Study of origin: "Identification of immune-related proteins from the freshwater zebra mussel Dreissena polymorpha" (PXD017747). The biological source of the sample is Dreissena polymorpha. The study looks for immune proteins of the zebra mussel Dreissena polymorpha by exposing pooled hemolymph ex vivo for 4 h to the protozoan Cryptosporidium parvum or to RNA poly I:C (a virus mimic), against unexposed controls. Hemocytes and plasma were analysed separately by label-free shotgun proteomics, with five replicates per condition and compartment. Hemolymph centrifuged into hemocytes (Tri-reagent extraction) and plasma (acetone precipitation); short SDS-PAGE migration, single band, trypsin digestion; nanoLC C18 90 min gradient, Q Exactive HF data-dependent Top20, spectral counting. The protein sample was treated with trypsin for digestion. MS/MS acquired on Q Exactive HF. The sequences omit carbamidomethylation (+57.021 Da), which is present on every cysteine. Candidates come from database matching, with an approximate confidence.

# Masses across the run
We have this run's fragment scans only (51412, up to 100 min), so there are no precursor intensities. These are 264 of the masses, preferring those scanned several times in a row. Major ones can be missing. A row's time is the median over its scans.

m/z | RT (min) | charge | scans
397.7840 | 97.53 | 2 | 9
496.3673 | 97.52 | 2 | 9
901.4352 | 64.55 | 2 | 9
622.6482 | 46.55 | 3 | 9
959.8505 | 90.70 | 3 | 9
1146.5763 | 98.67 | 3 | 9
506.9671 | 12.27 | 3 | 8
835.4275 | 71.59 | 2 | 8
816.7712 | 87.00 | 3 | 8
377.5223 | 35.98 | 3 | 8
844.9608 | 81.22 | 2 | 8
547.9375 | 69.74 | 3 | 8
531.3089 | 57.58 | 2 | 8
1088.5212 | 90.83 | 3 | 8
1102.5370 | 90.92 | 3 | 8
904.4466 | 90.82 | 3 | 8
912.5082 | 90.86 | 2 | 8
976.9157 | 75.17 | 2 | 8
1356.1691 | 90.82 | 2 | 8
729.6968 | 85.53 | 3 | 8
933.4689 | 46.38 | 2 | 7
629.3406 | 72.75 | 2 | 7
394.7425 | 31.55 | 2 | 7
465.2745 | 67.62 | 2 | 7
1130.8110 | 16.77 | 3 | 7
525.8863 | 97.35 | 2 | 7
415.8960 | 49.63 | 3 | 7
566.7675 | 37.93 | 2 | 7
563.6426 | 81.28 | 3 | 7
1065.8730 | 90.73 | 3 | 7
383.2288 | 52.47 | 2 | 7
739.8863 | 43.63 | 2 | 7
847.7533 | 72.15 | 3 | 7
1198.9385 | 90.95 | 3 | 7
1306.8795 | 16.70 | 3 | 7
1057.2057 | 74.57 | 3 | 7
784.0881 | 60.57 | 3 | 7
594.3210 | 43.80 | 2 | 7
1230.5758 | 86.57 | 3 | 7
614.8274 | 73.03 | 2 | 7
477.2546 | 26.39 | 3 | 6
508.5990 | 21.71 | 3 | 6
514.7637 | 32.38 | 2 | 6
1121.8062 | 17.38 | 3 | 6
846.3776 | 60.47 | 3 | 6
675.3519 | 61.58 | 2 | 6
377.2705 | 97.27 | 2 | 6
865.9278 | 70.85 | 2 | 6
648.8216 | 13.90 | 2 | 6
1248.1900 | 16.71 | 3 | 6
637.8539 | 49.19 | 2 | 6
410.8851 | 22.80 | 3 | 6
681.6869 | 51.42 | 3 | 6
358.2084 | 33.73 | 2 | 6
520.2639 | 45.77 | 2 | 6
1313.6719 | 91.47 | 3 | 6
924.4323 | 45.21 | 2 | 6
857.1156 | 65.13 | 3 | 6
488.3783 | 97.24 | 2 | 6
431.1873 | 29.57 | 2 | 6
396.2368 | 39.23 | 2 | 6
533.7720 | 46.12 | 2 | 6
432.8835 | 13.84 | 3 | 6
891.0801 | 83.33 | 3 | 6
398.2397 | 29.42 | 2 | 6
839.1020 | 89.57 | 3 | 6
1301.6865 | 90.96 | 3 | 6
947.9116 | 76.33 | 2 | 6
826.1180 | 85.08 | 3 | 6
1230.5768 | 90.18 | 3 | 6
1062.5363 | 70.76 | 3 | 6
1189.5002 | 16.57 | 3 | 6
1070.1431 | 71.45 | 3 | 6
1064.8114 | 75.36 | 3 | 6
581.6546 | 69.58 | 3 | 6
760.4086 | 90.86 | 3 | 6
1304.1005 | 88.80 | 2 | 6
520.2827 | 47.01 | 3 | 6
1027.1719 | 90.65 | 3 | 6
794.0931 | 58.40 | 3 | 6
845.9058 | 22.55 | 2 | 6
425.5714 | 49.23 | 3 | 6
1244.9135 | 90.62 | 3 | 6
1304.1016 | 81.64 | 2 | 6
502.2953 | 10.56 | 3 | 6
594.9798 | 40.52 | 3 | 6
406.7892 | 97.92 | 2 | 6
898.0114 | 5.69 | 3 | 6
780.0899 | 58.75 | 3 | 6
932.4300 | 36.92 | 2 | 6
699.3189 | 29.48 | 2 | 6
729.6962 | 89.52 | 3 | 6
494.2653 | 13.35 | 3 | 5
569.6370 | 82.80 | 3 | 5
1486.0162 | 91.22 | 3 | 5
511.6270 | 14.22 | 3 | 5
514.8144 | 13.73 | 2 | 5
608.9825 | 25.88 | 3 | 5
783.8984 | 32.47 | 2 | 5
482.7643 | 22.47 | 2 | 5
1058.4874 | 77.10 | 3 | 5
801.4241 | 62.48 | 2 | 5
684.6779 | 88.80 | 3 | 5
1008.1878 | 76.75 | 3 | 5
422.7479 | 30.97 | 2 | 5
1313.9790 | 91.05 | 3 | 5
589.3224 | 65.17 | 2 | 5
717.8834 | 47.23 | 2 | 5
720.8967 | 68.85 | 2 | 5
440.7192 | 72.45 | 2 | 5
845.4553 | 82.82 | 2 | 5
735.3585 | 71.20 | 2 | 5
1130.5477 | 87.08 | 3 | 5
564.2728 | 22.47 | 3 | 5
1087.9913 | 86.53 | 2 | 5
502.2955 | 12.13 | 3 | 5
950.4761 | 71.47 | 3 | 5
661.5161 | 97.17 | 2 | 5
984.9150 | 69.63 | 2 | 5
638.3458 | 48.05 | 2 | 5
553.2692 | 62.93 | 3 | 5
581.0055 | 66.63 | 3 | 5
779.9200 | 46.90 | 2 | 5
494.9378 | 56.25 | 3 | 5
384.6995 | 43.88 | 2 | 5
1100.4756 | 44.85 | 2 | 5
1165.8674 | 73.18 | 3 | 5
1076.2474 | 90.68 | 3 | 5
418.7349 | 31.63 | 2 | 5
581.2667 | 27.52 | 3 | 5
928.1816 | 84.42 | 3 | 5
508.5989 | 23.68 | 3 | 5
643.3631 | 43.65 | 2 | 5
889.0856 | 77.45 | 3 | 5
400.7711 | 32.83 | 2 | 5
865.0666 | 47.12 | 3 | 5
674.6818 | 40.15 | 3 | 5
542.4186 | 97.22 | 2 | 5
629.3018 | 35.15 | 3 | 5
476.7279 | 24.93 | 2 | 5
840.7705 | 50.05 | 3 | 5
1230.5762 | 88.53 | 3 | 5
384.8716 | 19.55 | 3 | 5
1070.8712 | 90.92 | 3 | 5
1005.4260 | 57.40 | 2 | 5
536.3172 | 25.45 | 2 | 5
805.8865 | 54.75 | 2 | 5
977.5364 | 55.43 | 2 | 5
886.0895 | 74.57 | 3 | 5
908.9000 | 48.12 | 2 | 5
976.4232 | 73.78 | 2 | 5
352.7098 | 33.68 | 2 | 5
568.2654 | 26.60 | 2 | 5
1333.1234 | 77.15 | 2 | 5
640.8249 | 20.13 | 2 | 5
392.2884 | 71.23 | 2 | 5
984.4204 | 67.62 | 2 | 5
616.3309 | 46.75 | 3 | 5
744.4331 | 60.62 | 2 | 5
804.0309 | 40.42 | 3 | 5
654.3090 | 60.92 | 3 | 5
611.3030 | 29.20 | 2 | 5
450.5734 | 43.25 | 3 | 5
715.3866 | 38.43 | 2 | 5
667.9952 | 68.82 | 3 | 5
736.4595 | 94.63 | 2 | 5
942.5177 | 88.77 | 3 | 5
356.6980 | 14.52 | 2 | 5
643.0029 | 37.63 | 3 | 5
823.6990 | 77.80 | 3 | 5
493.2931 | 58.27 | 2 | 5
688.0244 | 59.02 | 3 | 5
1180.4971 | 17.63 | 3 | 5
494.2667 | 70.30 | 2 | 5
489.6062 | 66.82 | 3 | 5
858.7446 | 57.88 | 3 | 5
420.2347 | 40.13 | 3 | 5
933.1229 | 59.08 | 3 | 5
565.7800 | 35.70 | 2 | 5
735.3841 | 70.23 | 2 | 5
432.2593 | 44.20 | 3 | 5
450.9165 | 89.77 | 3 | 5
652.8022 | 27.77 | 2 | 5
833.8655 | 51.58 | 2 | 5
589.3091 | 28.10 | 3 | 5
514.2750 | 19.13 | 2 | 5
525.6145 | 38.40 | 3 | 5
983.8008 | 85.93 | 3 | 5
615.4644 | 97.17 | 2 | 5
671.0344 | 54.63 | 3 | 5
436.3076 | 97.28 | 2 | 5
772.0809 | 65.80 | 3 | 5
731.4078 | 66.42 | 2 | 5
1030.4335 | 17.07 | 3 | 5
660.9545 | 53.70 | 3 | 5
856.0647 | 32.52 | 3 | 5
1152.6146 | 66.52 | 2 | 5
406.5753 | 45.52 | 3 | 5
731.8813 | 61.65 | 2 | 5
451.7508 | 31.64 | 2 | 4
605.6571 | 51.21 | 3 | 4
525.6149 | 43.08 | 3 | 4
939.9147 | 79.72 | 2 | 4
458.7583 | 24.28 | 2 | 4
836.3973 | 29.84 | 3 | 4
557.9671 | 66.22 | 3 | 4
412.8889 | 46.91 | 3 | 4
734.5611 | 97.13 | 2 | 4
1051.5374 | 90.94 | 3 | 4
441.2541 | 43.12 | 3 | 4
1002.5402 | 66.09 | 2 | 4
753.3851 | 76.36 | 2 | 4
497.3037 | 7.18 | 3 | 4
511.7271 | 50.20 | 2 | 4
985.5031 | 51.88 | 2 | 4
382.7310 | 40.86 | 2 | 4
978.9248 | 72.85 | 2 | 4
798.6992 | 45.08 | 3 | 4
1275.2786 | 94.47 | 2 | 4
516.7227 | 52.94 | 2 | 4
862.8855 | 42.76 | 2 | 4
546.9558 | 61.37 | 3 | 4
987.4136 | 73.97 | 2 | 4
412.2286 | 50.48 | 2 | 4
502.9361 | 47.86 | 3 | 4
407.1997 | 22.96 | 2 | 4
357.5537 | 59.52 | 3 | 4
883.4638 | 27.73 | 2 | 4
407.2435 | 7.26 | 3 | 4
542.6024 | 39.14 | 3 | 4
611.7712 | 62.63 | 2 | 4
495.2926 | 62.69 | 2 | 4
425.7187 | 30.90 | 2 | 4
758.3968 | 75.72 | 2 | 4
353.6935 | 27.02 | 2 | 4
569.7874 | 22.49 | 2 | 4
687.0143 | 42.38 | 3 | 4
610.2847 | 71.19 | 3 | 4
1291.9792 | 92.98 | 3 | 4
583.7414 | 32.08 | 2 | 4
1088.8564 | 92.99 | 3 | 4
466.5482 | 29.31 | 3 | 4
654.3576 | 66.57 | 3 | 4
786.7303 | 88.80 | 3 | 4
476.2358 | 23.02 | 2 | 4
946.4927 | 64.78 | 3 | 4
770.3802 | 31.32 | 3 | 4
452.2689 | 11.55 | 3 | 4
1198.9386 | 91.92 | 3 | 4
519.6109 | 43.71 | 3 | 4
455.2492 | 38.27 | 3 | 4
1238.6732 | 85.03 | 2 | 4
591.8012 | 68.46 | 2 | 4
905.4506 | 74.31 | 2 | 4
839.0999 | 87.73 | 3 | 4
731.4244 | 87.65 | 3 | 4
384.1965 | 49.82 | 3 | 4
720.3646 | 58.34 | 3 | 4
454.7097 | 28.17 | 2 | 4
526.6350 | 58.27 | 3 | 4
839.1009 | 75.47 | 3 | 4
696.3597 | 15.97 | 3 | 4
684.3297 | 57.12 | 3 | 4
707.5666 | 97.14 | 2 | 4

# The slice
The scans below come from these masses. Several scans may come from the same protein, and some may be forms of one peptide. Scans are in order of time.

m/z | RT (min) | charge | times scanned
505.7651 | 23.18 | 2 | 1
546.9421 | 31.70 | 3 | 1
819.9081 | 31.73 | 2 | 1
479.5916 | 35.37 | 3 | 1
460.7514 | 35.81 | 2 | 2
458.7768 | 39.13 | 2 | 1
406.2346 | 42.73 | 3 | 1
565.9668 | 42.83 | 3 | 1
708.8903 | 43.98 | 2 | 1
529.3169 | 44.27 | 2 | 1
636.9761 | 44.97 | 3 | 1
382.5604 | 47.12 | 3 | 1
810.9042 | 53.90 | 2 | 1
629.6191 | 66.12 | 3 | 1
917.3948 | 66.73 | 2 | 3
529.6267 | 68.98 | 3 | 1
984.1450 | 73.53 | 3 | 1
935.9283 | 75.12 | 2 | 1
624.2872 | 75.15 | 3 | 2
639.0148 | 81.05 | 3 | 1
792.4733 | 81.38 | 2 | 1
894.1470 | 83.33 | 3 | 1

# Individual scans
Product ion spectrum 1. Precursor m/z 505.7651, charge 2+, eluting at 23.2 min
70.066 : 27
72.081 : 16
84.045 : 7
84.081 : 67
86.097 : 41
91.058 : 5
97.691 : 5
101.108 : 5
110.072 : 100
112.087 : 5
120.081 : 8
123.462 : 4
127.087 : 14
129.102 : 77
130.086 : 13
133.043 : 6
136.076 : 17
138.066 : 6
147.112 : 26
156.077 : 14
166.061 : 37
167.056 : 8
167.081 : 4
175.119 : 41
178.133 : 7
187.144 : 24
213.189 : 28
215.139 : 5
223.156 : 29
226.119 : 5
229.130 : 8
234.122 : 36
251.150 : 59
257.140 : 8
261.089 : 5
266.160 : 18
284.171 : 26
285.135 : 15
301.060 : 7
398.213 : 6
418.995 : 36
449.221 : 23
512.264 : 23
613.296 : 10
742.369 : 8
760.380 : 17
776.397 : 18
Proposed peptide: LHFTPMHK, probability 99%
Protein: Kindlin-2 N-terminal domain-containing protein (DPMN_096116, A0A9D4LAJ9)
Interpreted peaks:
70.066  P immonium
84.081  K-NH3 immonium
86.097  L/I immonium
101.108  K immonium
110.072  H immonium
120.081  F immonium
129.102  y1-H2O
130.086  y1-NH3
147.112  y1
223.156  a2
251.150  b2
257.140  int. HF-CO
266.160  y2-H2O
284.171  y2
285.135  int. HF
398.213  b3
449.221  y7²⁺
512.264  y4
742.369  y6-H2O
760.380  y6

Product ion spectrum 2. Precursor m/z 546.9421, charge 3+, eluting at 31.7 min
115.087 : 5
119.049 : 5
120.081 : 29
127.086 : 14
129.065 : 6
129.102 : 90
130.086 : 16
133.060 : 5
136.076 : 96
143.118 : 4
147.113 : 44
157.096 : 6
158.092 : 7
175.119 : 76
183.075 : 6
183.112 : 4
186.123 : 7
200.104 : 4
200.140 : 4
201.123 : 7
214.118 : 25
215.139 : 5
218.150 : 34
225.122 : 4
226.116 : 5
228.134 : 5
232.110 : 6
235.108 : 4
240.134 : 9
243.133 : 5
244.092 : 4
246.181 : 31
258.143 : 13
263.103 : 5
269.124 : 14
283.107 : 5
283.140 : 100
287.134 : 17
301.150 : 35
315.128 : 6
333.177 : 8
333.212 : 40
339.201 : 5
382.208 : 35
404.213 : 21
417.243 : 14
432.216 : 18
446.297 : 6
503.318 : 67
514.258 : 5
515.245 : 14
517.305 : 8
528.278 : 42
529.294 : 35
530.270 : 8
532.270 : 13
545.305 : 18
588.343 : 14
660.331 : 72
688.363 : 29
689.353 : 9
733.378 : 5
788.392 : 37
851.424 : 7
Proposed peptide: SRSTLDQYGVQADAK, probability 99%
Protein: Kindlin-2 N-terminal domain-containing protein (DPMN_096116, A0A9D4LAJ9)
Interpreted peaks:
129.102  y1-H2O
130.086  y1-NH3
136.076  Y immonium
147.113  y1
200.140  y2-H2O
201.123  y2-NH3
218.150  y2
315.128  int. QAD
333.177  y3
404.213  y4
432.216  b4
514.258  y5-H2O
515.245  y5-NH3
517.305  a5
528.278  b5-NH3
532.270  y5
545.305  b5
660.331  b6
688.363  y7
788.392  b7
851.424  y8

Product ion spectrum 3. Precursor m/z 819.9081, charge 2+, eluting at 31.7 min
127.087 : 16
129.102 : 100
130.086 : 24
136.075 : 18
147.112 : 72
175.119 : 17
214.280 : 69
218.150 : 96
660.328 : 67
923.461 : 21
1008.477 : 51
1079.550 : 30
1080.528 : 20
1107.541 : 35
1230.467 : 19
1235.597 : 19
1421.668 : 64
The same neutral mass as scan 2, at another charge and at about the same time. Shared peaks include scan 2's b6, y1 and y2.
Proposed peptide: SRSTLDQYGVQADAK, probability 90%
Protein: Kindlin-2 N-terminal domain-containing protein (DPMN_096116, A0A9D4LAJ9)
Interpreted peaks:
129.102  y1-H2O
130.086  y1-NH3
136.075  Y immonium
147.112  y1
218.150  y2
660.328  b6
1008.477  b9
1079.550  a10
1107.541  b10
1235.597  b11
1421.668  b13

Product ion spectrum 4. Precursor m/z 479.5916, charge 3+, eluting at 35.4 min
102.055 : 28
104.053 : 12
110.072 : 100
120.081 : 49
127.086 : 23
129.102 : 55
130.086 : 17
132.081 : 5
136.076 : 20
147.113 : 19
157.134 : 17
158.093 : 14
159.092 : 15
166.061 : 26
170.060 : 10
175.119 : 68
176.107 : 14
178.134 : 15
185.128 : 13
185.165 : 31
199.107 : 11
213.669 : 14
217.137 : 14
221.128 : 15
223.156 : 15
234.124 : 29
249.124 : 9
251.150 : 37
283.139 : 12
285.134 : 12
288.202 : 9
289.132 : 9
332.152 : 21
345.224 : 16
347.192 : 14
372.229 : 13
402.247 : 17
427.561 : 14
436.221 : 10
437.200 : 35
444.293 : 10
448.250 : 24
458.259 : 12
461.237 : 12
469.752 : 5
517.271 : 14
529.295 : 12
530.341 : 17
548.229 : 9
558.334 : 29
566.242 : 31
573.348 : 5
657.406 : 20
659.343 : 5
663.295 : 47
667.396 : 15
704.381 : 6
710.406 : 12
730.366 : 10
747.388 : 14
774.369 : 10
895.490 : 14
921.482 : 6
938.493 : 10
Against scan 1, this peptide measures about 426.24 Da heavier. The peaks in common include that scan's b2. Shifted by that mass: scan 1's y1 to 573.348 (y4 here), y2 to 710.406 (y5 here), y4 to 938.493 (y7 here).
Proposed peptide: LHFTPMHK[Carbamyl]NLR, probability 80%
Protein: Kindlin-2 N-terminal domain-containing protein (DPMN_096116, A0A9D4LAJ9), if the peptide is right
Interpreted peaks:
104.053  M immonium
110.072  H immonium
120.081  F immonium
158.093  y1-NH3
175.119  y1
223.156  a2
251.150  b2
288.202  y2
347.192  y5-NH3²⁺
402.247  y3
461.237  y7-NH3²⁺
469.752  y7²⁺
573.348  y4
710.406  y5
921.482  y7-NH3
938.493  y7

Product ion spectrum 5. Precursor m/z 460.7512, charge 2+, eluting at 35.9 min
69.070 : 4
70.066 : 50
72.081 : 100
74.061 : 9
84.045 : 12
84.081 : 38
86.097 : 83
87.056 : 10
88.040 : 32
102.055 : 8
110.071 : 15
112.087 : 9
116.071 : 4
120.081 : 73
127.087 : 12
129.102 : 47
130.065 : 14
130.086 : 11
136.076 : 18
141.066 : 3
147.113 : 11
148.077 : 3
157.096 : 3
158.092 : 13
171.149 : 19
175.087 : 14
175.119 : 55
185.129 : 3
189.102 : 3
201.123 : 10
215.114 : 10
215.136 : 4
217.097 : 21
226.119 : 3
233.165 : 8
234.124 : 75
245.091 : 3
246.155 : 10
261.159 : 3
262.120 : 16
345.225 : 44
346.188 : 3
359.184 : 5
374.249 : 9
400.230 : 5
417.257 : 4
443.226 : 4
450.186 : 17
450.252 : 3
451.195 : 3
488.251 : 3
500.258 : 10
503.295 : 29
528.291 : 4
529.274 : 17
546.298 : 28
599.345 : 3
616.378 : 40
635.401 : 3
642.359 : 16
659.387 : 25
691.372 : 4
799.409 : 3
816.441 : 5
Proposed peptide: NFIEK[Carbamyl]AR, probability 90%
Protein: Kindlin-2 N-terminal domain-containing protein (DPMN_096116, A0A9D4LAJ9)
Interpreted peaks:
84.045  E-H2O immonium
86.097  L/I immonium
87.056  a1
102.055  E immonium
112.087  R-NH3 immonium
120.081  F immonium
158.092  y1-NH3
175.119  y1
234.124  a2
245.091  b2-NH3
246.155  y2
262.120  b2
400.230  y3-NH3
417.257  y3
528.291  y4-H2O
529.274  y4-NH3
546.298  y4
642.359  y5-NH3
659.387  y5

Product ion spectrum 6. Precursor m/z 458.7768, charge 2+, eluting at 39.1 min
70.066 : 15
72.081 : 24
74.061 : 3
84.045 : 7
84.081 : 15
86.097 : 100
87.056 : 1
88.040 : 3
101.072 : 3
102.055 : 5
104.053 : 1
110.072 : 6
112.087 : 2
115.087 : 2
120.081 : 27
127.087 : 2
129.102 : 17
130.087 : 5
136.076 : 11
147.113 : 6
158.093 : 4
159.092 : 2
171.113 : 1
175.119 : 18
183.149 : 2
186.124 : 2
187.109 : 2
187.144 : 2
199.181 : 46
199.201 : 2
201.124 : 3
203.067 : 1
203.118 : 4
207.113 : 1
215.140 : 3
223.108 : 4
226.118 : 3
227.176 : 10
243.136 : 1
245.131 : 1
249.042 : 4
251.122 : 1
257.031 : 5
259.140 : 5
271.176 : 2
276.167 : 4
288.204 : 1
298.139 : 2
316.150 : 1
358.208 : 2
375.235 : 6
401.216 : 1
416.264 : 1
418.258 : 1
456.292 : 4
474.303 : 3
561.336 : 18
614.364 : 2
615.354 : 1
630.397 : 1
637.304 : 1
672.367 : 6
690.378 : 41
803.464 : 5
Proposed peptide: LIESVVTR, probability 99%
Protein: Phosphorylase b kinase regulatory subunit (DPMN_152383, A0A9D4FLQ6)
Interpreted peaks:
72.081  V immonium
74.061  T immonium
84.045  E-H2O immonium
86.097  L/I immonium
102.055  E immonium
112.087  R-NH3 immonium
158.093  y1-NH3
175.119  y1
187.109  int. SV
199.181  a2
201.124  int. VT
215.140  int. IE-CO
227.176  b2
243.136  int. IE
259.140  y2-NH3
276.167  y2
298.139  int. ESV-H2O
316.150  int. ESV
358.208  y3-NH3
375.235  y3
456.292  y4-H2O
474.303  y4
561.336  y5
672.367  y6-H2O
690.378  y6
803.464  y7

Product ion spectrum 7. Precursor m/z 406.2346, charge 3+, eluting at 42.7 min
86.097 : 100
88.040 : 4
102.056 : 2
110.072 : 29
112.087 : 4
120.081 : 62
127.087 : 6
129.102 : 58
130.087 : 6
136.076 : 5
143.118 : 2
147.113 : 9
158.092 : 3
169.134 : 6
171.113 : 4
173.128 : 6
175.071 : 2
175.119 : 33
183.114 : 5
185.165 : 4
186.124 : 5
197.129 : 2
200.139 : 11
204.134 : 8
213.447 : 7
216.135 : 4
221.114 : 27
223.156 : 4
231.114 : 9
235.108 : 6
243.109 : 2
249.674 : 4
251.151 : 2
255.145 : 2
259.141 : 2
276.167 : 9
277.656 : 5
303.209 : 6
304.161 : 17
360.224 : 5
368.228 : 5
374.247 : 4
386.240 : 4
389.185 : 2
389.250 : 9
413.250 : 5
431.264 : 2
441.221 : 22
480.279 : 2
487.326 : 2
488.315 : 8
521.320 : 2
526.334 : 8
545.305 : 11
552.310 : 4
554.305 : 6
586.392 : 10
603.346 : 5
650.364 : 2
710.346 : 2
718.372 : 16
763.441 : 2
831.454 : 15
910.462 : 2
Proposed peptide: IGSKLDDVLTR, probability 99%
Protein: DRBM domain-containing protein (DPMN_146025, A0A9D4J1Q6)
Interpreted peaks:
86.097  L/I immonium
88.040  D immonium
112.087  R-NH3 immonium
143.118  a2
158.092  y1-NH3
171.113  b2
175.119  y1
186.124  y3-H2O²⁺
259.141  y2-NH3
276.167  y2
368.228  b4-H2O
386.240  b4
389.250  y3
480.279  y8²⁺
488.315  y4
552.310  y10²⁺
603.346  y5
718.372  y6
831.454  y7

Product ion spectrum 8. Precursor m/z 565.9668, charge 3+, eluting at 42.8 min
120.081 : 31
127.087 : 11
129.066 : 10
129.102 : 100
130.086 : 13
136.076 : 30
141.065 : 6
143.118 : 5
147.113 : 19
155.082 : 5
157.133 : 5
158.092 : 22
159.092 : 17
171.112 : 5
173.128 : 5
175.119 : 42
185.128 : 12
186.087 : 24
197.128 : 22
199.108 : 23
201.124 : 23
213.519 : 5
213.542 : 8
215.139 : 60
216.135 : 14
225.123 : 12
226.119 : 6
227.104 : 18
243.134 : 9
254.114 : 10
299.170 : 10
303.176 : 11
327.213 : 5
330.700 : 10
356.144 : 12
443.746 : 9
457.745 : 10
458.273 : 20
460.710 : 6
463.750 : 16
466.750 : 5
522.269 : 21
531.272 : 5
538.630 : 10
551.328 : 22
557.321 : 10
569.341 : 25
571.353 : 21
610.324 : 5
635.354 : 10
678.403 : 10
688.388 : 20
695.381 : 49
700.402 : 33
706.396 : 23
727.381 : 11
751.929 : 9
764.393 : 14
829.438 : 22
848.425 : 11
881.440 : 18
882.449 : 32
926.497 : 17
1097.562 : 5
Proposed peptide: ELGIRHPEELSLM[Oxidation]R, probability 99%
Protein: Kindlin-2 N-terminal domain-containing protein (DPMN_096116, A0A9D4LAJ9)
Interpreted peaks:
158.092  y1-NH3
175.119  y1
215.139  a2
225.123  b2-H2O
243.134  b2
327.213  int. GIR
356.144  int. PEE
457.745  b8-H2O²⁺
458.273  y4-CH4SO
466.750  b8²⁺
522.269  y4
531.272  b9²⁺
551.328  b5-H2O
569.341  b5
571.353  y5-CH4SO
635.354  y5
678.403  a6
688.388  b6-H2O
695.381  y12-CH4SO²⁺
700.402  y6-CH4SO
706.396  b6
727.381  y12²⁺
764.393  y6
829.438  y7-CH4SO
926.497  y8-CH4SO

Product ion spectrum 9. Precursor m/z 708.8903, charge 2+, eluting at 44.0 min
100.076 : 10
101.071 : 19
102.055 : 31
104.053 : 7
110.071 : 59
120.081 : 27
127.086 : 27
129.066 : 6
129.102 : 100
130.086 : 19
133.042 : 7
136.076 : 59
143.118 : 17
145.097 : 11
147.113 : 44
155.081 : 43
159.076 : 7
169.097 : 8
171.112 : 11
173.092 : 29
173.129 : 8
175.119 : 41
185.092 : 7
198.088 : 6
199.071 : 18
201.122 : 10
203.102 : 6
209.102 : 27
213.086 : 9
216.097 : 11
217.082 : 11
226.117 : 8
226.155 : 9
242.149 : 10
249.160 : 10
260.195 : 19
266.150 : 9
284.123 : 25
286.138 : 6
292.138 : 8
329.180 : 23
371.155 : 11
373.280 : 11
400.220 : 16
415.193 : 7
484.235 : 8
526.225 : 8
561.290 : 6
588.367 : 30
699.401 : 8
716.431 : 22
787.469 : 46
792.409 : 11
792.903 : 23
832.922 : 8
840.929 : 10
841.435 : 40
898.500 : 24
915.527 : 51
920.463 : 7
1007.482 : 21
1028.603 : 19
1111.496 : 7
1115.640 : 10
Proposed peptide: ATESLQAQSQILK, probability 99%
Protein: Phosphorylase b kinase regulatory subunit (DPMN_152383, A0A9D4FLQ6)
Interpreted peaks:
101.071  Q immonium
102.055  E immonium
129.102  y1-H2O
130.086  y1-NH3
145.097  a2
147.113  y1
155.081  b2-H2O
173.092  b2
260.195  y2
284.123  b3-H2O
329.180  int. SLQ
371.155  b4-H2O
373.280  y3
400.220  int. SLQA
415.193  int. QAQS
484.235  b5-H2O
588.367  y5
699.401  y6-NH3
716.431  y6
787.469  y7
898.500  y8-NH3
915.527  y8
1028.603  y9
1115.640  y10

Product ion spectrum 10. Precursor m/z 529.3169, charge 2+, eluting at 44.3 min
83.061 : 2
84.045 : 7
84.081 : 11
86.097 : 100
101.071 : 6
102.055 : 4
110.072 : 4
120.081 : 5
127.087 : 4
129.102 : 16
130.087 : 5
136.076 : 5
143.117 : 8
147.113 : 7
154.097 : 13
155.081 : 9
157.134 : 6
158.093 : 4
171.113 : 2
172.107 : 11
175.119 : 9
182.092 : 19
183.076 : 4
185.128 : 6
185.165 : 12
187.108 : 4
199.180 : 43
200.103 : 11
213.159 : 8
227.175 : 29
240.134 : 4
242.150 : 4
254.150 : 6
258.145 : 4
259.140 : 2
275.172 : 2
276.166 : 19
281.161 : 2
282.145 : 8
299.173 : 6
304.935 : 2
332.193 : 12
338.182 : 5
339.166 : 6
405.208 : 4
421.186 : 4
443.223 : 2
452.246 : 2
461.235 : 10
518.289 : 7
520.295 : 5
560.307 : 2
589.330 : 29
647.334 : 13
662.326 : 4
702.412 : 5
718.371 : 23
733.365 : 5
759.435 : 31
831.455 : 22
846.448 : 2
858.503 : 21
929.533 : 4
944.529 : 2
Proposed peptide: ILIASVEGQK, probability 99%
Protein: DRBM domain-containing protein (DPMN_146025, A0A9D4J1Q6)
Interpreted peaks:
84.045  E-H2O immonium
84.081  K-NH3 immonium
86.097  L/I immonium
101.071  Q immonium
102.055  E immonium
129.102  y1-H2O
130.087  y1-NH3
147.113  y1
157.134  int. IA-CO
185.128  int. IA
187.108  int. SV
199.180  a2
227.175  b2
258.145  y2-NH3
275.172  y2
332.193  y3
443.223  y4-H2O
461.235  y4
560.307  y5
647.334  y6
718.371  y7
831.455  y8

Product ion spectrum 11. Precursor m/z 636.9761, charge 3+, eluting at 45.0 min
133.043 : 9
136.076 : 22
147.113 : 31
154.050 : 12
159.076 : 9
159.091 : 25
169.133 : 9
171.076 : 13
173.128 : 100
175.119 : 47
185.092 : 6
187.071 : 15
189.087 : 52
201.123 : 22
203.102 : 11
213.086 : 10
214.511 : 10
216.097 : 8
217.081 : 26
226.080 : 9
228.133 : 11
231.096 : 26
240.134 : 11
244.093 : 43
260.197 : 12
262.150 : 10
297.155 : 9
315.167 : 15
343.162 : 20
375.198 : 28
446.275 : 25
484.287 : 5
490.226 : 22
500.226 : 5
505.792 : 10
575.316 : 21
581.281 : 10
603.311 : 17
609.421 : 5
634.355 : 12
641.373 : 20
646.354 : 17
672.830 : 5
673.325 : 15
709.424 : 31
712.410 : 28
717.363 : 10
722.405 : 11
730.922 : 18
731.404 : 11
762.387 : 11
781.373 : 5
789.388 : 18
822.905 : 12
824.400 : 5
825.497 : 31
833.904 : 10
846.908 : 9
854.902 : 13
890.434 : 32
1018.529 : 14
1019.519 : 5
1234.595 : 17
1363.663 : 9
Proposed peptide: SETEVQSEKTWLDAER at M+1, probability 90%
Protein: Myosin motor domain-containing protein (DPMN_000729, A0A9D4MHX9)
Interpreted peaks:
159.091  W immonium
175.119  y1
189.087  a2
217.081  b2
297.155  int. VQS-H2O
315.167  int. VQS
375.198  y3
490.226  y4
603.311  y5
672.830  y11-H2O²⁺
673.325  y11-NH3²⁺
789.388  y6
890.434  y7
1018.529  y8
1234.595  y10

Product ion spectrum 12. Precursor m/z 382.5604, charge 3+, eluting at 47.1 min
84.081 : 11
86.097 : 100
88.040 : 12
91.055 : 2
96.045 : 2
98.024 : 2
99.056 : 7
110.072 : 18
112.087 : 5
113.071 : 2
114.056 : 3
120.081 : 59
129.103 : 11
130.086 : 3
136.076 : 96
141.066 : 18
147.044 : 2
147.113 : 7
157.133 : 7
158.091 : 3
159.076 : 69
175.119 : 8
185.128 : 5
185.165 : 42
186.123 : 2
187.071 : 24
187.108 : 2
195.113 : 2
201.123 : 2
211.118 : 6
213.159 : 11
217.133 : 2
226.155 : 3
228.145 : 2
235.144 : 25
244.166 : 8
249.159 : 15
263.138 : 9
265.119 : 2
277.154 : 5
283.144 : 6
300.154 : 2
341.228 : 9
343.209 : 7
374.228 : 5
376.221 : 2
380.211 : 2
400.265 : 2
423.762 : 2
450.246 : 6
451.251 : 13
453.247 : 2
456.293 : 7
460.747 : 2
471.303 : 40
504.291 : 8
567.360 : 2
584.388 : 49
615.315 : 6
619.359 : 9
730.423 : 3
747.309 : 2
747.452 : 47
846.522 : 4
Proposed peptide: DALVYLARPK, probability 99%
Protein: Kindlin-2 N-terminal domain-containing protein (DPMN_096116, A0A9D4LAJ9)
Interpreted peaks:
84.081  K-NH3 immonium
86.097  L/I immonium
88.040  a1
112.087  R-NH3 immonium
129.103  y1-H2O
130.086  y1-NH3
136.076  Y immonium
147.113  y1
157.133  int. AL-CO
159.076  a2
185.128  int. AL
185.165  int. LV-CO
187.071  b2
213.159  int. LV
226.155  y2-H2O
228.145  int. AR
235.144  int. VY-CO
244.166  y2
249.159  int. YL-CO
263.138  int. VY
277.154  int. YL
300.154  b3
341.228  int. LAR
374.228  y6²⁺
376.221  int. LVY
400.265  y3
423.762  y7²⁺
471.303  y4
504.291  int. YLAR
567.360  y5-NH3
584.388  y5
730.423  y6-NH3
747.452  y6
846.522  y7

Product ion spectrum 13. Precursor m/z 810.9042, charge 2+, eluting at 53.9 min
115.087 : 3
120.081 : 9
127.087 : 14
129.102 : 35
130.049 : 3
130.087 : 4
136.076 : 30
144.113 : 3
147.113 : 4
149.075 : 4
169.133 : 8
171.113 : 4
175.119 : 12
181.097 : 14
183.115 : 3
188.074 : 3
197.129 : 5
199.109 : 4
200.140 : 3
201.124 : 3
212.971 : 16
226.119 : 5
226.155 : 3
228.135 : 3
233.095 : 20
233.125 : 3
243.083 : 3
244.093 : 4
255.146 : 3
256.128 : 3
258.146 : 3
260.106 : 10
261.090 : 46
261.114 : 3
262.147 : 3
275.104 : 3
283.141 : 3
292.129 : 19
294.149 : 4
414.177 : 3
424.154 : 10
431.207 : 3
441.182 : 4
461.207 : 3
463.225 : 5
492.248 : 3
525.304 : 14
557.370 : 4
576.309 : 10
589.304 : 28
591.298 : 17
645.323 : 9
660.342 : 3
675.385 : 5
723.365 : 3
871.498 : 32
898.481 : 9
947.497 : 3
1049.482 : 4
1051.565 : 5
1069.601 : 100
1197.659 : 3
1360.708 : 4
Proposed peptide: MEYQPTPVVLSNSR, probability 99%
Protein: DRBM domain-containing protein (DPMN_146025, A0A9D4J1Q6)
Interpreted peaks:
136.076  Y immonium
169.133  int. PV-CO
171.113  int. PT-CO
175.119  y1
181.097  int. PT-H2O
197.129  int. PV
199.109  int. PT
201.124  int. LS
226.119  int. QP
233.095  a2
243.083  b2-H2O
261.090  b2
262.147  y2
292.129  int. YQ
424.154  b3
463.225  y4
576.309  y5
675.385  y6
871.498  y8
1069.601  y10
1197.659  y11
1360.708  y12

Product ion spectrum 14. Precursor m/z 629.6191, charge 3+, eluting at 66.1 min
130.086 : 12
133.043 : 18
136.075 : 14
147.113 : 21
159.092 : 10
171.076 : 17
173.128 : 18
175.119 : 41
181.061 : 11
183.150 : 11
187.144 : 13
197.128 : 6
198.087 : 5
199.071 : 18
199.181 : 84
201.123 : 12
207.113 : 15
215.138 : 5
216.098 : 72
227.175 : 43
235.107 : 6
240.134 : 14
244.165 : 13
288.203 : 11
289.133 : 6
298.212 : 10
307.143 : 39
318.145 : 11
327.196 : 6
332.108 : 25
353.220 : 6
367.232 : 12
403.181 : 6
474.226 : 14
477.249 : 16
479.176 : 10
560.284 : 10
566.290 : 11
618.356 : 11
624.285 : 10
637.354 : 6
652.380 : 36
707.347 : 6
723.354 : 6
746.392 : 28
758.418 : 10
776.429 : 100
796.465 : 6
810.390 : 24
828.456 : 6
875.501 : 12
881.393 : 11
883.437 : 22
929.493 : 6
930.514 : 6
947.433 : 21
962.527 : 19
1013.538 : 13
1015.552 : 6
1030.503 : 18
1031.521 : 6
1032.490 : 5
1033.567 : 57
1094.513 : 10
Proposed peptide: TNFSEDVFHSVM[Oxidation]GLCK, probability 99%
Protein: Kindlin-2 N-terminal domain-containing protein (DPMN_096116, A0A9D4LAJ9)
Interpreted peaks:
130.086  y1-NH3
133.043  C(cam) immonium
147.113  y1
198.087  b2-H2O
199.071  b2-NH3
216.098  b2
289.133  y2-H2O
307.143  y2
332.108  int. SED
474.226  y8²⁺
477.249  y4
479.176  int. FSED
560.284  y5-CH4SO
624.285  y5
723.354  y6
746.392  y7-CH4SO
810.390  y7
1094.513  y9

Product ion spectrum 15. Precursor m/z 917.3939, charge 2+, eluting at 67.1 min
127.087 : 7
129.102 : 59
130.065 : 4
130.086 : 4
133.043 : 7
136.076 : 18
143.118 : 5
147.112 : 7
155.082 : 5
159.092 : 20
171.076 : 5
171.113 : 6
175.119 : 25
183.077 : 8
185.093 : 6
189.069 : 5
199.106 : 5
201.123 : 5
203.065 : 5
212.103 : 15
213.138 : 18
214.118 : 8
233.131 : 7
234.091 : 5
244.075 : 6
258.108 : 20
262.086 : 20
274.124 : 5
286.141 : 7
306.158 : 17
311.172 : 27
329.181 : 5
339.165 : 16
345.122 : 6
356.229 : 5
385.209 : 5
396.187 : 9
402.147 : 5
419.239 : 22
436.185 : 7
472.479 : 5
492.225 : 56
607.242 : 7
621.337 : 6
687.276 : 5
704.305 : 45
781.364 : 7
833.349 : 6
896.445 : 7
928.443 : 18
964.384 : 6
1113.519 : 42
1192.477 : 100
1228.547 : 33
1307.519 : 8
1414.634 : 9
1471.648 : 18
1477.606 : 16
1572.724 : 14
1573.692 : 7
Proposed peptide: CTTGWDGQFCTTPFR, probability 90%
Protein: EGF-like domain-containing protein (DPMN_133412, A0A9D4JAY7)
Interpreted peaks:
133.043  a1
159.092  W immonium
175.119  y1
234.091  a2
244.075  b2-H2O
262.086  b2
345.122  b3-H2O
402.147  b4-H2O
419.239  y3
621.337  y5
781.364  y6
928.443  y7
1113.519  y9
1228.547  y10
1414.634  y11
1471.648  y12

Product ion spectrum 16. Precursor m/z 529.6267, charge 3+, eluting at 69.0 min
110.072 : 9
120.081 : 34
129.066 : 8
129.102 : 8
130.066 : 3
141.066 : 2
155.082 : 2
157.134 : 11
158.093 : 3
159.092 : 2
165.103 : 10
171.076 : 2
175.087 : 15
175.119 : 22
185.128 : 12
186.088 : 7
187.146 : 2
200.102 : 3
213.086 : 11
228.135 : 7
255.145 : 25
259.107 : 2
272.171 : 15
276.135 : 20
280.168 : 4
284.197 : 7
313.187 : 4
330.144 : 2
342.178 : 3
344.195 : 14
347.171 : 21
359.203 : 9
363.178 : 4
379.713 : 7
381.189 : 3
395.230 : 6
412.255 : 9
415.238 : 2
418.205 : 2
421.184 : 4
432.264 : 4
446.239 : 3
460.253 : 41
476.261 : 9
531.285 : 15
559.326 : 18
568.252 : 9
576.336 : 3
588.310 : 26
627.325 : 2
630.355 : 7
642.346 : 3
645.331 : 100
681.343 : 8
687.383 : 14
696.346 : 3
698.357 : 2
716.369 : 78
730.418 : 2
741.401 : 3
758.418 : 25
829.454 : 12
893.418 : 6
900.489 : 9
Proposed peptide: FQALVQALAGGATSPR, probability 99%
Protein: DRBM domain-containing protein (DPMN_146025, A0A9D4J1Q6)
Interpreted peaks:
120.081  F immonium
129.066  int. AG
157.134  int. AL-CO
158.093  y1-NH3
175.119  y1
185.128  int. AL
186.088  int. AGG
200.102  int. QA
228.135  int. VQ
255.145  y2-NH3
259.107  b2-NH3
272.171  y2
276.135  b2
284.197  int. ALV
313.187  int. QAL
330.144  b3-NH3
342.178  y3-NH3
347.171  b3
359.203  y3
412.255  int. QALV
460.253  b4
531.285  y5
559.326  b5
588.310  y6
627.325  y7-H2O
645.331  y7
687.383  b6
698.357  y8-H2O
716.369  y8
758.418  b7
829.454  y9
900.489  y10

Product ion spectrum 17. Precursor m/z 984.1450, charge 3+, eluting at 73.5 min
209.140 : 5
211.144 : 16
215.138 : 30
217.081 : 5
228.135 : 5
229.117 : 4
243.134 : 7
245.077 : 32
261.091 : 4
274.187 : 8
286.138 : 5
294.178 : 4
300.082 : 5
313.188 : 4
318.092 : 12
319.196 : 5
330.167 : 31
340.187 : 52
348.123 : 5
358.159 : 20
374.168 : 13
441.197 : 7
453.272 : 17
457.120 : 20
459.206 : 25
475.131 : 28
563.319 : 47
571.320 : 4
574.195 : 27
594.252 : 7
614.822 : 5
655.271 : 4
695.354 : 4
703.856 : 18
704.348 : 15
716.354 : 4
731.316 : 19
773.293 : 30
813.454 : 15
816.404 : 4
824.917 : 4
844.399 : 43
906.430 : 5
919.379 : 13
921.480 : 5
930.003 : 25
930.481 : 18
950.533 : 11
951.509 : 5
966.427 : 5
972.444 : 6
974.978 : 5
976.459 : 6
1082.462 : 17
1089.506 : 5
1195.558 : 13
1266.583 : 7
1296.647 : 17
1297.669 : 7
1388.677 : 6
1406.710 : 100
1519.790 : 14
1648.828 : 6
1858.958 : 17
Proposed peptide: TLDELGDSMEPIEIPETEHHLPFTAK at M+1, probability 90%
Protein: DRBM domain-containing protein (DPMN_146025, A0A9D4J1Q6)
Interpreted peaks:
211.144  int. PI
215.138  b2
217.081  int. DE-CO
229.117  int. LD
243.134  int. EL
245.077  int. DE
261.091  int. ME
286.138  int. LGD
319.196  y3
330.167  b3
340.187  int. EPI
348.123  int. SME
358.159  int. LDE
441.197  b4-H2O
453.272  int. PIEI
459.206  b4
563.319  y5
594.252  int. PETEH
695.354  y12-NH3²⁺
703.856  y12²⁺
813.454  y7
816.404  y14-NH3²⁺
824.917  y14²⁺
921.480  y16-NH3²⁺
930.003  y16²⁺
950.533  y8
1388.677  y12-H2O
1406.710  y12
1519.790  y13
1648.828  y14
1858.958  y16

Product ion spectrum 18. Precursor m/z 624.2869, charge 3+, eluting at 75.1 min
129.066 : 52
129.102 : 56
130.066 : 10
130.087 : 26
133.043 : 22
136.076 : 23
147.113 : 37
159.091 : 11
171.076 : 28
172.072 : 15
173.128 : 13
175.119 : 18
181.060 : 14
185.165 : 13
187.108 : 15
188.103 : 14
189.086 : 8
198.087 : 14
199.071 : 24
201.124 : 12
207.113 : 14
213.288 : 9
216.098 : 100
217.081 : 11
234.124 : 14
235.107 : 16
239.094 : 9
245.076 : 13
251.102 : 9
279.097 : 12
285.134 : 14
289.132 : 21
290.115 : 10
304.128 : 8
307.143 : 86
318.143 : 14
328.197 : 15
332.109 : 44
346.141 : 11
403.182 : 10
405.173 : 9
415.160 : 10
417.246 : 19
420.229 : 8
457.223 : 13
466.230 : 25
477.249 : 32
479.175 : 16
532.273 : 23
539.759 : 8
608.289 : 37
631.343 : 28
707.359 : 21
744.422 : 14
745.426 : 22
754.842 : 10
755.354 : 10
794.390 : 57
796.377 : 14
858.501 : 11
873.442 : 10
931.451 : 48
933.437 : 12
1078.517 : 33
Against scan 14, this peptide measures about 16.00 Da lighter. Shared peaks include that scan's b2, y1, y2 and y4. Shifted by that mass, divided by the ion's charge: scan 14's y5 to 608.289, y6 to 707.359, y7 to 794.390, y8²⁺ to 466.230, y9 to 1078.517.
Proposed peptide: TNFSEDVFHSVMGLCK, probability 99%
Protein: Kindlin-2 N-terminal domain-containing protein (DPMN_096116, A0A9D4LAJ9)
Interpreted peaks:
129.102  y1-H2O
130.087  y1-NH3
133.043  C(cam) immonium
147.113  y1
187.108  int. SV
188.103  a2
189.086  int. SE-CO
198.087  b2-H2O
199.071  b2-NH3
207.113  int. FS-CO
216.098  b2
217.081  int. SE
235.107  int. FS
245.076  int. ED
285.134  int. FH
289.132  y2-H2O
290.115  y2-NH3
307.143  y2
332.109  int. SED
346.141  b3-NH3
420.229  y3
457.223  y8-H2O²⁺
466.230  y8²⁺
477.249  y4
479.175  int. FSED
539.759  y9²⁺
608.289  y5
707.359  y6
754.842  y13²⁺
794.390  y7
931.451  y8
1078.517  y9

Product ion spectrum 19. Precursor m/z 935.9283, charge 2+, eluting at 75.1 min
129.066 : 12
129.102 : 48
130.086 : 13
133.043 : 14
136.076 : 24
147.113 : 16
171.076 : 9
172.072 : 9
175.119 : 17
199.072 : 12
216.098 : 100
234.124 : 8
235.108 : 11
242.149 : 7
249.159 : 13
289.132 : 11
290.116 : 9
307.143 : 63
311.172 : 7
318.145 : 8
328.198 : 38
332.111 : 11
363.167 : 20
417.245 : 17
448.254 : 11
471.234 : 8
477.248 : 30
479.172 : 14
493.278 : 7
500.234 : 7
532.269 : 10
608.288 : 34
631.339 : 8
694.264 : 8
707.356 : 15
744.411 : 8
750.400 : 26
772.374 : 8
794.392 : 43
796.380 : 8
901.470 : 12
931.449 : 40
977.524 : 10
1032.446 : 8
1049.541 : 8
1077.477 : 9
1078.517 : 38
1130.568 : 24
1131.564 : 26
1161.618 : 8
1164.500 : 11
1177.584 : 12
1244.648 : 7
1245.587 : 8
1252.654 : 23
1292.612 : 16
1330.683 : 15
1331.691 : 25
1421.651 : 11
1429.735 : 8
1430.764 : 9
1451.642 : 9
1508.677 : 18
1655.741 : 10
Same neutral mass as scan 18, in a different charge state and at about the same time. Recurring here: that scan's y1, y2, y4, y5, y6, y7, y8 and y9.
Proposed peptide: TNFSEDVFHSVMGLCK, probability 99%
Protein: Kindlin-2 N-terminal domain-containing protein (DPMN_096116, A0A9D4LAJ9)
Interpreted peaks:
129.102  y1-H2O
130.086  y1-NH3
133.043  C(cam) immonium
147.113  y1
199.072  b2-NH3
216.098  b2
235.108  int. FS
289.132  y2-H2O
290.116  y2-NH3
307.143  y2
332.111  int. SED
363.167  b3
471.234  int. VFHS
477.248  y4
608.288  y5
694.264  b6
707.356  y6
794.392  y7
931.449  y8
1077.477  b9
1078.517  y9
1164.500  b10
1177.584  y10
1292.612  y11
1421.651  y12
1451.642  b13
1508.677  y13
1655.741  y14

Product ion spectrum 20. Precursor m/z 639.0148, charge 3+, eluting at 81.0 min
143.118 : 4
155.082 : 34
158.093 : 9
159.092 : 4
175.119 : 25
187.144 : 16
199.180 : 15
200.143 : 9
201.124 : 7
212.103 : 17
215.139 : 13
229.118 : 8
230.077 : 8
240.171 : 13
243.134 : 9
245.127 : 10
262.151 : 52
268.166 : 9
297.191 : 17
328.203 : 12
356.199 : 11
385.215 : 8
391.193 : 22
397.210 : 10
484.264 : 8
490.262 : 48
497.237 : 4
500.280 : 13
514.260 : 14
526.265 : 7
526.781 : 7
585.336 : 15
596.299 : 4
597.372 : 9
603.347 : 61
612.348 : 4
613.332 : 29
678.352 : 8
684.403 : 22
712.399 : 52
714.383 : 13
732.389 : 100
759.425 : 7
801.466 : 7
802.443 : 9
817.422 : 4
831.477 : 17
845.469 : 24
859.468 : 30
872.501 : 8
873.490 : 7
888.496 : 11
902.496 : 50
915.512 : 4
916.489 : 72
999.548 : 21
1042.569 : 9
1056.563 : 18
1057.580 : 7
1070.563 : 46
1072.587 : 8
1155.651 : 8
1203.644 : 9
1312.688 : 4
Proposed peptide: DLREVVFGPGIELVESR, probability 99%
Protein: DRBM domain-containing protein (DPMN_146025, A0A9D4J1Q6)
Interpreted peaks:
155.082  int. GP
158.093  y1-NH3
175.119  y1
201.124  a2
212.103  int. GPG
215.139  int. IE-CO
229.118  b2
243.134  int. IE
245.127  y2-NH3
262.151  y2
268.166  int. PGI
385.215  b3
391.193  y3
397.210  int. PGIE
490.262  y4
497.237  b4-NH3
500.280  y9²⁺
514.260  b4
526.781  b10-H2O²⁺
585.336  y5-H2O
596.299  b5-NH3
603.347  y5
613.332  b5
684.403  a6
712.399  b6
714.383  y6-H2O
732.389  y6
831.477  a7
845.469  y7
859.468  b7
888.496  a8
902.496  y8
916.489  b8
999.548  y9
1042.569  a10
1056.563  y10
1070.563  b10
1203.644  y11
1312.688  b12

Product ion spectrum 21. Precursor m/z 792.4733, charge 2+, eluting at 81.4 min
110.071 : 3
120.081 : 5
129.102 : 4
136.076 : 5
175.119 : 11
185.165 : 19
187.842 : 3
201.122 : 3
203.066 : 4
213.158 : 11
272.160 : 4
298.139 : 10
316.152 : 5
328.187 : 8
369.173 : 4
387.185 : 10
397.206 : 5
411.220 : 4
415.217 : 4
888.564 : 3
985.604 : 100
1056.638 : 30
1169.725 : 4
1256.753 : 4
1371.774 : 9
Proposed peptide: LVDSLAPSITSILVR, probability 99%
Protein: Phosphorylase b kinase regulatory subunit (DPMN_152383, A0A9D4FLQ6)
Interpreted peaks:
175.119  y1
185.165  a2
201.122  int. SL
203.066  int. DS
213.158  b2
272.160  int. SLA
298.139  int. DSL-H2O
316.152  int. DSL
328.187  b3
387.185  int. DSLA
397.206  b4-H2O
415.217  b4
888.564  y8
985.604  y9
1056.638  y10
1169.725  y11
1256.753  y12
1371.774  y13

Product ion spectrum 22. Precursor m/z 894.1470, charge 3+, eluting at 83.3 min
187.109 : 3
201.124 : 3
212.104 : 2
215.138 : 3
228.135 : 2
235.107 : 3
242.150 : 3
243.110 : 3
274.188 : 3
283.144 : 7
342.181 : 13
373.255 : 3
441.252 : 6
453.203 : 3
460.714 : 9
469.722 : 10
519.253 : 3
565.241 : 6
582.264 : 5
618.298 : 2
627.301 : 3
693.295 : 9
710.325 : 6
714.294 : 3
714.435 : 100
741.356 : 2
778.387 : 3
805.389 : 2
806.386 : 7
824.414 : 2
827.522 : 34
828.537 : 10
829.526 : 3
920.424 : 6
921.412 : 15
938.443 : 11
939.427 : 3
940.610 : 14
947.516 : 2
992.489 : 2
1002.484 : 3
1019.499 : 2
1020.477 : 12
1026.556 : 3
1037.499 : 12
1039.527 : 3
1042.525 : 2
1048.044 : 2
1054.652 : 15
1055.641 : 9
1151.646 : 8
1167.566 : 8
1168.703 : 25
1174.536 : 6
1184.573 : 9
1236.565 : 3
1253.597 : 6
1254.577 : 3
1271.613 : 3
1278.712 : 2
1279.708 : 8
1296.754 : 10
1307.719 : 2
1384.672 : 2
Proposed peptide: QTTHNQIDVFSLQNNLIPMLVVR, probability 99%
Protein: DRBM domain-containing protein (DPMN_146025, A0A9D4J1Q6)
Interpreted peaks:
201.124  int. SL
212.104  b2-H2O
228.135  int. NL
235.107  int. FS
242.150  int. QI
243.110  int. NQ
274.188  y2
342.181  int. NNL
373.255  y3
441.252  int. PMLV
460.714  b8-H2O²⁺
469.722  b8²⁺
519.253  b9²⁺
565.241  b5-NH3
582.264  b5
627.301  b11-H2O²⁺
693.295  b6-NH3
710.325  b6
714.435  y6
805.389  b7-H2O
806.386  b7-NH3
827.522  y7
920.424  b8-H2O
921.412  b8-NH3
938.443  b8
940.610  y8
1019.499  b9-H2O
1020.477  b9-NH3
1037.499  b9
1054.652  y9
1151.646  y10-NH3
1167.566  b10-NH3
1168.703  y10
1184.573  b10
1253.597  b11-H2O
1254.577  b11-NH3
1271.613  b11
1279.708  y11-NH3
1296.754  y11
1384.672  b12

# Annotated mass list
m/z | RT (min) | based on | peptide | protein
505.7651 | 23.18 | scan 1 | LHFTPMHK | Kindlin-2 N-terminal domain-containing protein (A0A9D4LAJ9)
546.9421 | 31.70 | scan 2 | SRSTLDQYGVQADAK | Kindlin-2 N-terminal domain-containing protein (A0A9D4LAJ9)
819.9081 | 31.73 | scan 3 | SRSTLDQYGVQADAK | Kindlin-2 N-terminal domain-containing protein (A0A9D4LAJ9)
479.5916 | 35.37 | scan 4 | LHFTPMHK[Carbamyl]NLR (uncertain) | Kindlin-2 N-terminal domain-containing protein (A0A9D4LAJ9), if the peptide is right
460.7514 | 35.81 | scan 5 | NFIEK[Carbamyl]AR | Kindlin-2 N-terminal domain-containing protein (A0A9D4LAJ9)
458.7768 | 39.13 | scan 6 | LIESVVTR | Phosphorylase b kinase regulatory subunit (A0A9D4FLQ6)
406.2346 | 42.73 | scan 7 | IGSKLDDVLTR | DRBM domain-containing protein (A0A9D4J1Q6)
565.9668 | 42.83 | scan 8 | ELGIRHPEELSLM[Oxidation]R | Kindlin-2 N-terminal domain-containing protein (A0A9D4LAJ9)
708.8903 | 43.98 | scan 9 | ATESLQAQSQILK | Phosphorylase b kinase regulatory subunit (A0A9D4FLQ6)
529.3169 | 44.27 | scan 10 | ILIASVEGQK | DRBM domain-containing protein (A0A9D4J1Q6)
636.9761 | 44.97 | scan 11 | SETEVQSEKTWLDAER at M+1 | Myosin motor domain-containing protein (A0A9D4MHX9)
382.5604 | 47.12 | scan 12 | DALVYLARPK | Kindlin-2 N-terminal domain-containing protein (A0A9D4LAJ9)
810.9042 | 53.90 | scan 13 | MEYQPTPVVLSNSR | DRBM domain-containing protein (A0A9D4J1Q6)
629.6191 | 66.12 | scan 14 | TNFSEDVFHSVM[Oxidation]GLCK | Kindlin-2 N-terminal domain-containing protein (A0A9D4LAJ9)
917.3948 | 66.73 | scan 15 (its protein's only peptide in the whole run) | CTTGWDGQFCTTPFR | EGF-like domain-containing protein (A0A9D4JAY7) (rests on one peptide)
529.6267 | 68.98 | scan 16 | FQALVQALAGGATSPR | DRBM domain-containing protein (A0A9D4J1Q6)
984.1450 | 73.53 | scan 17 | TLDELGDSMEPIEIPETEHHLPFTAK at M+1 | DRBM domain-containing protein (A0A9D4J1Q6)
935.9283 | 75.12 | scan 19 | TNFSEDVFHSVMGLCK | Kindlin-2 N-terminal domain-containing protein (A0A9D4LAJ9)
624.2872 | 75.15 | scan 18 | TNFSEDVFHSVMGLCK | Kindlin-2 N-terminal domain-containing protein (A0A9D4LAJ9)
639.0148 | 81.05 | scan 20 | DLREVVFGPGIELVESR | DRBM domain-containing protein (A0A9D4J1Q6)
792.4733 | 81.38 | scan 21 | LVDSLAPSITSILVR | Phosphorylase b kinase regulatory subunit (A0A9D4FLQ6)
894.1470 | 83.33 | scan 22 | QTTHNQIDVFSLQNNLIPMLVVR | DRBM domain-containing protein (A0A9D4J1Q6)

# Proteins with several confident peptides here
- Scans 1, 2, 3, 5, 8, 12, 14, 18 and 19: 6 peptides of Kindlin-2 N-terminal domain-containing protein (DPMN_096116, A0A9D4LAJ9). These scans cover residues 71-93, 109-138 and 259-275 of its 336 residues. Scan 4 may belong here too.
- Scans 6, 9 and 21: 3 peptides of Phosphorylase b kinase regulatory subunit (DPMN_152383, A0A9D4FLQ6). These scans cover residues 101-108, 439-451 and 498-512 of its 800 residues.
- Scans 7, 10, 13, 16, 17, 20 and 22: 7 peptides of DRBM domain-containing protein (DPMN_146025, A0A9D4J1Q6). These scans cover residues 409-422, 463-488, 500-538, 559-568, 631-641 and 796-812 of its 898 residues.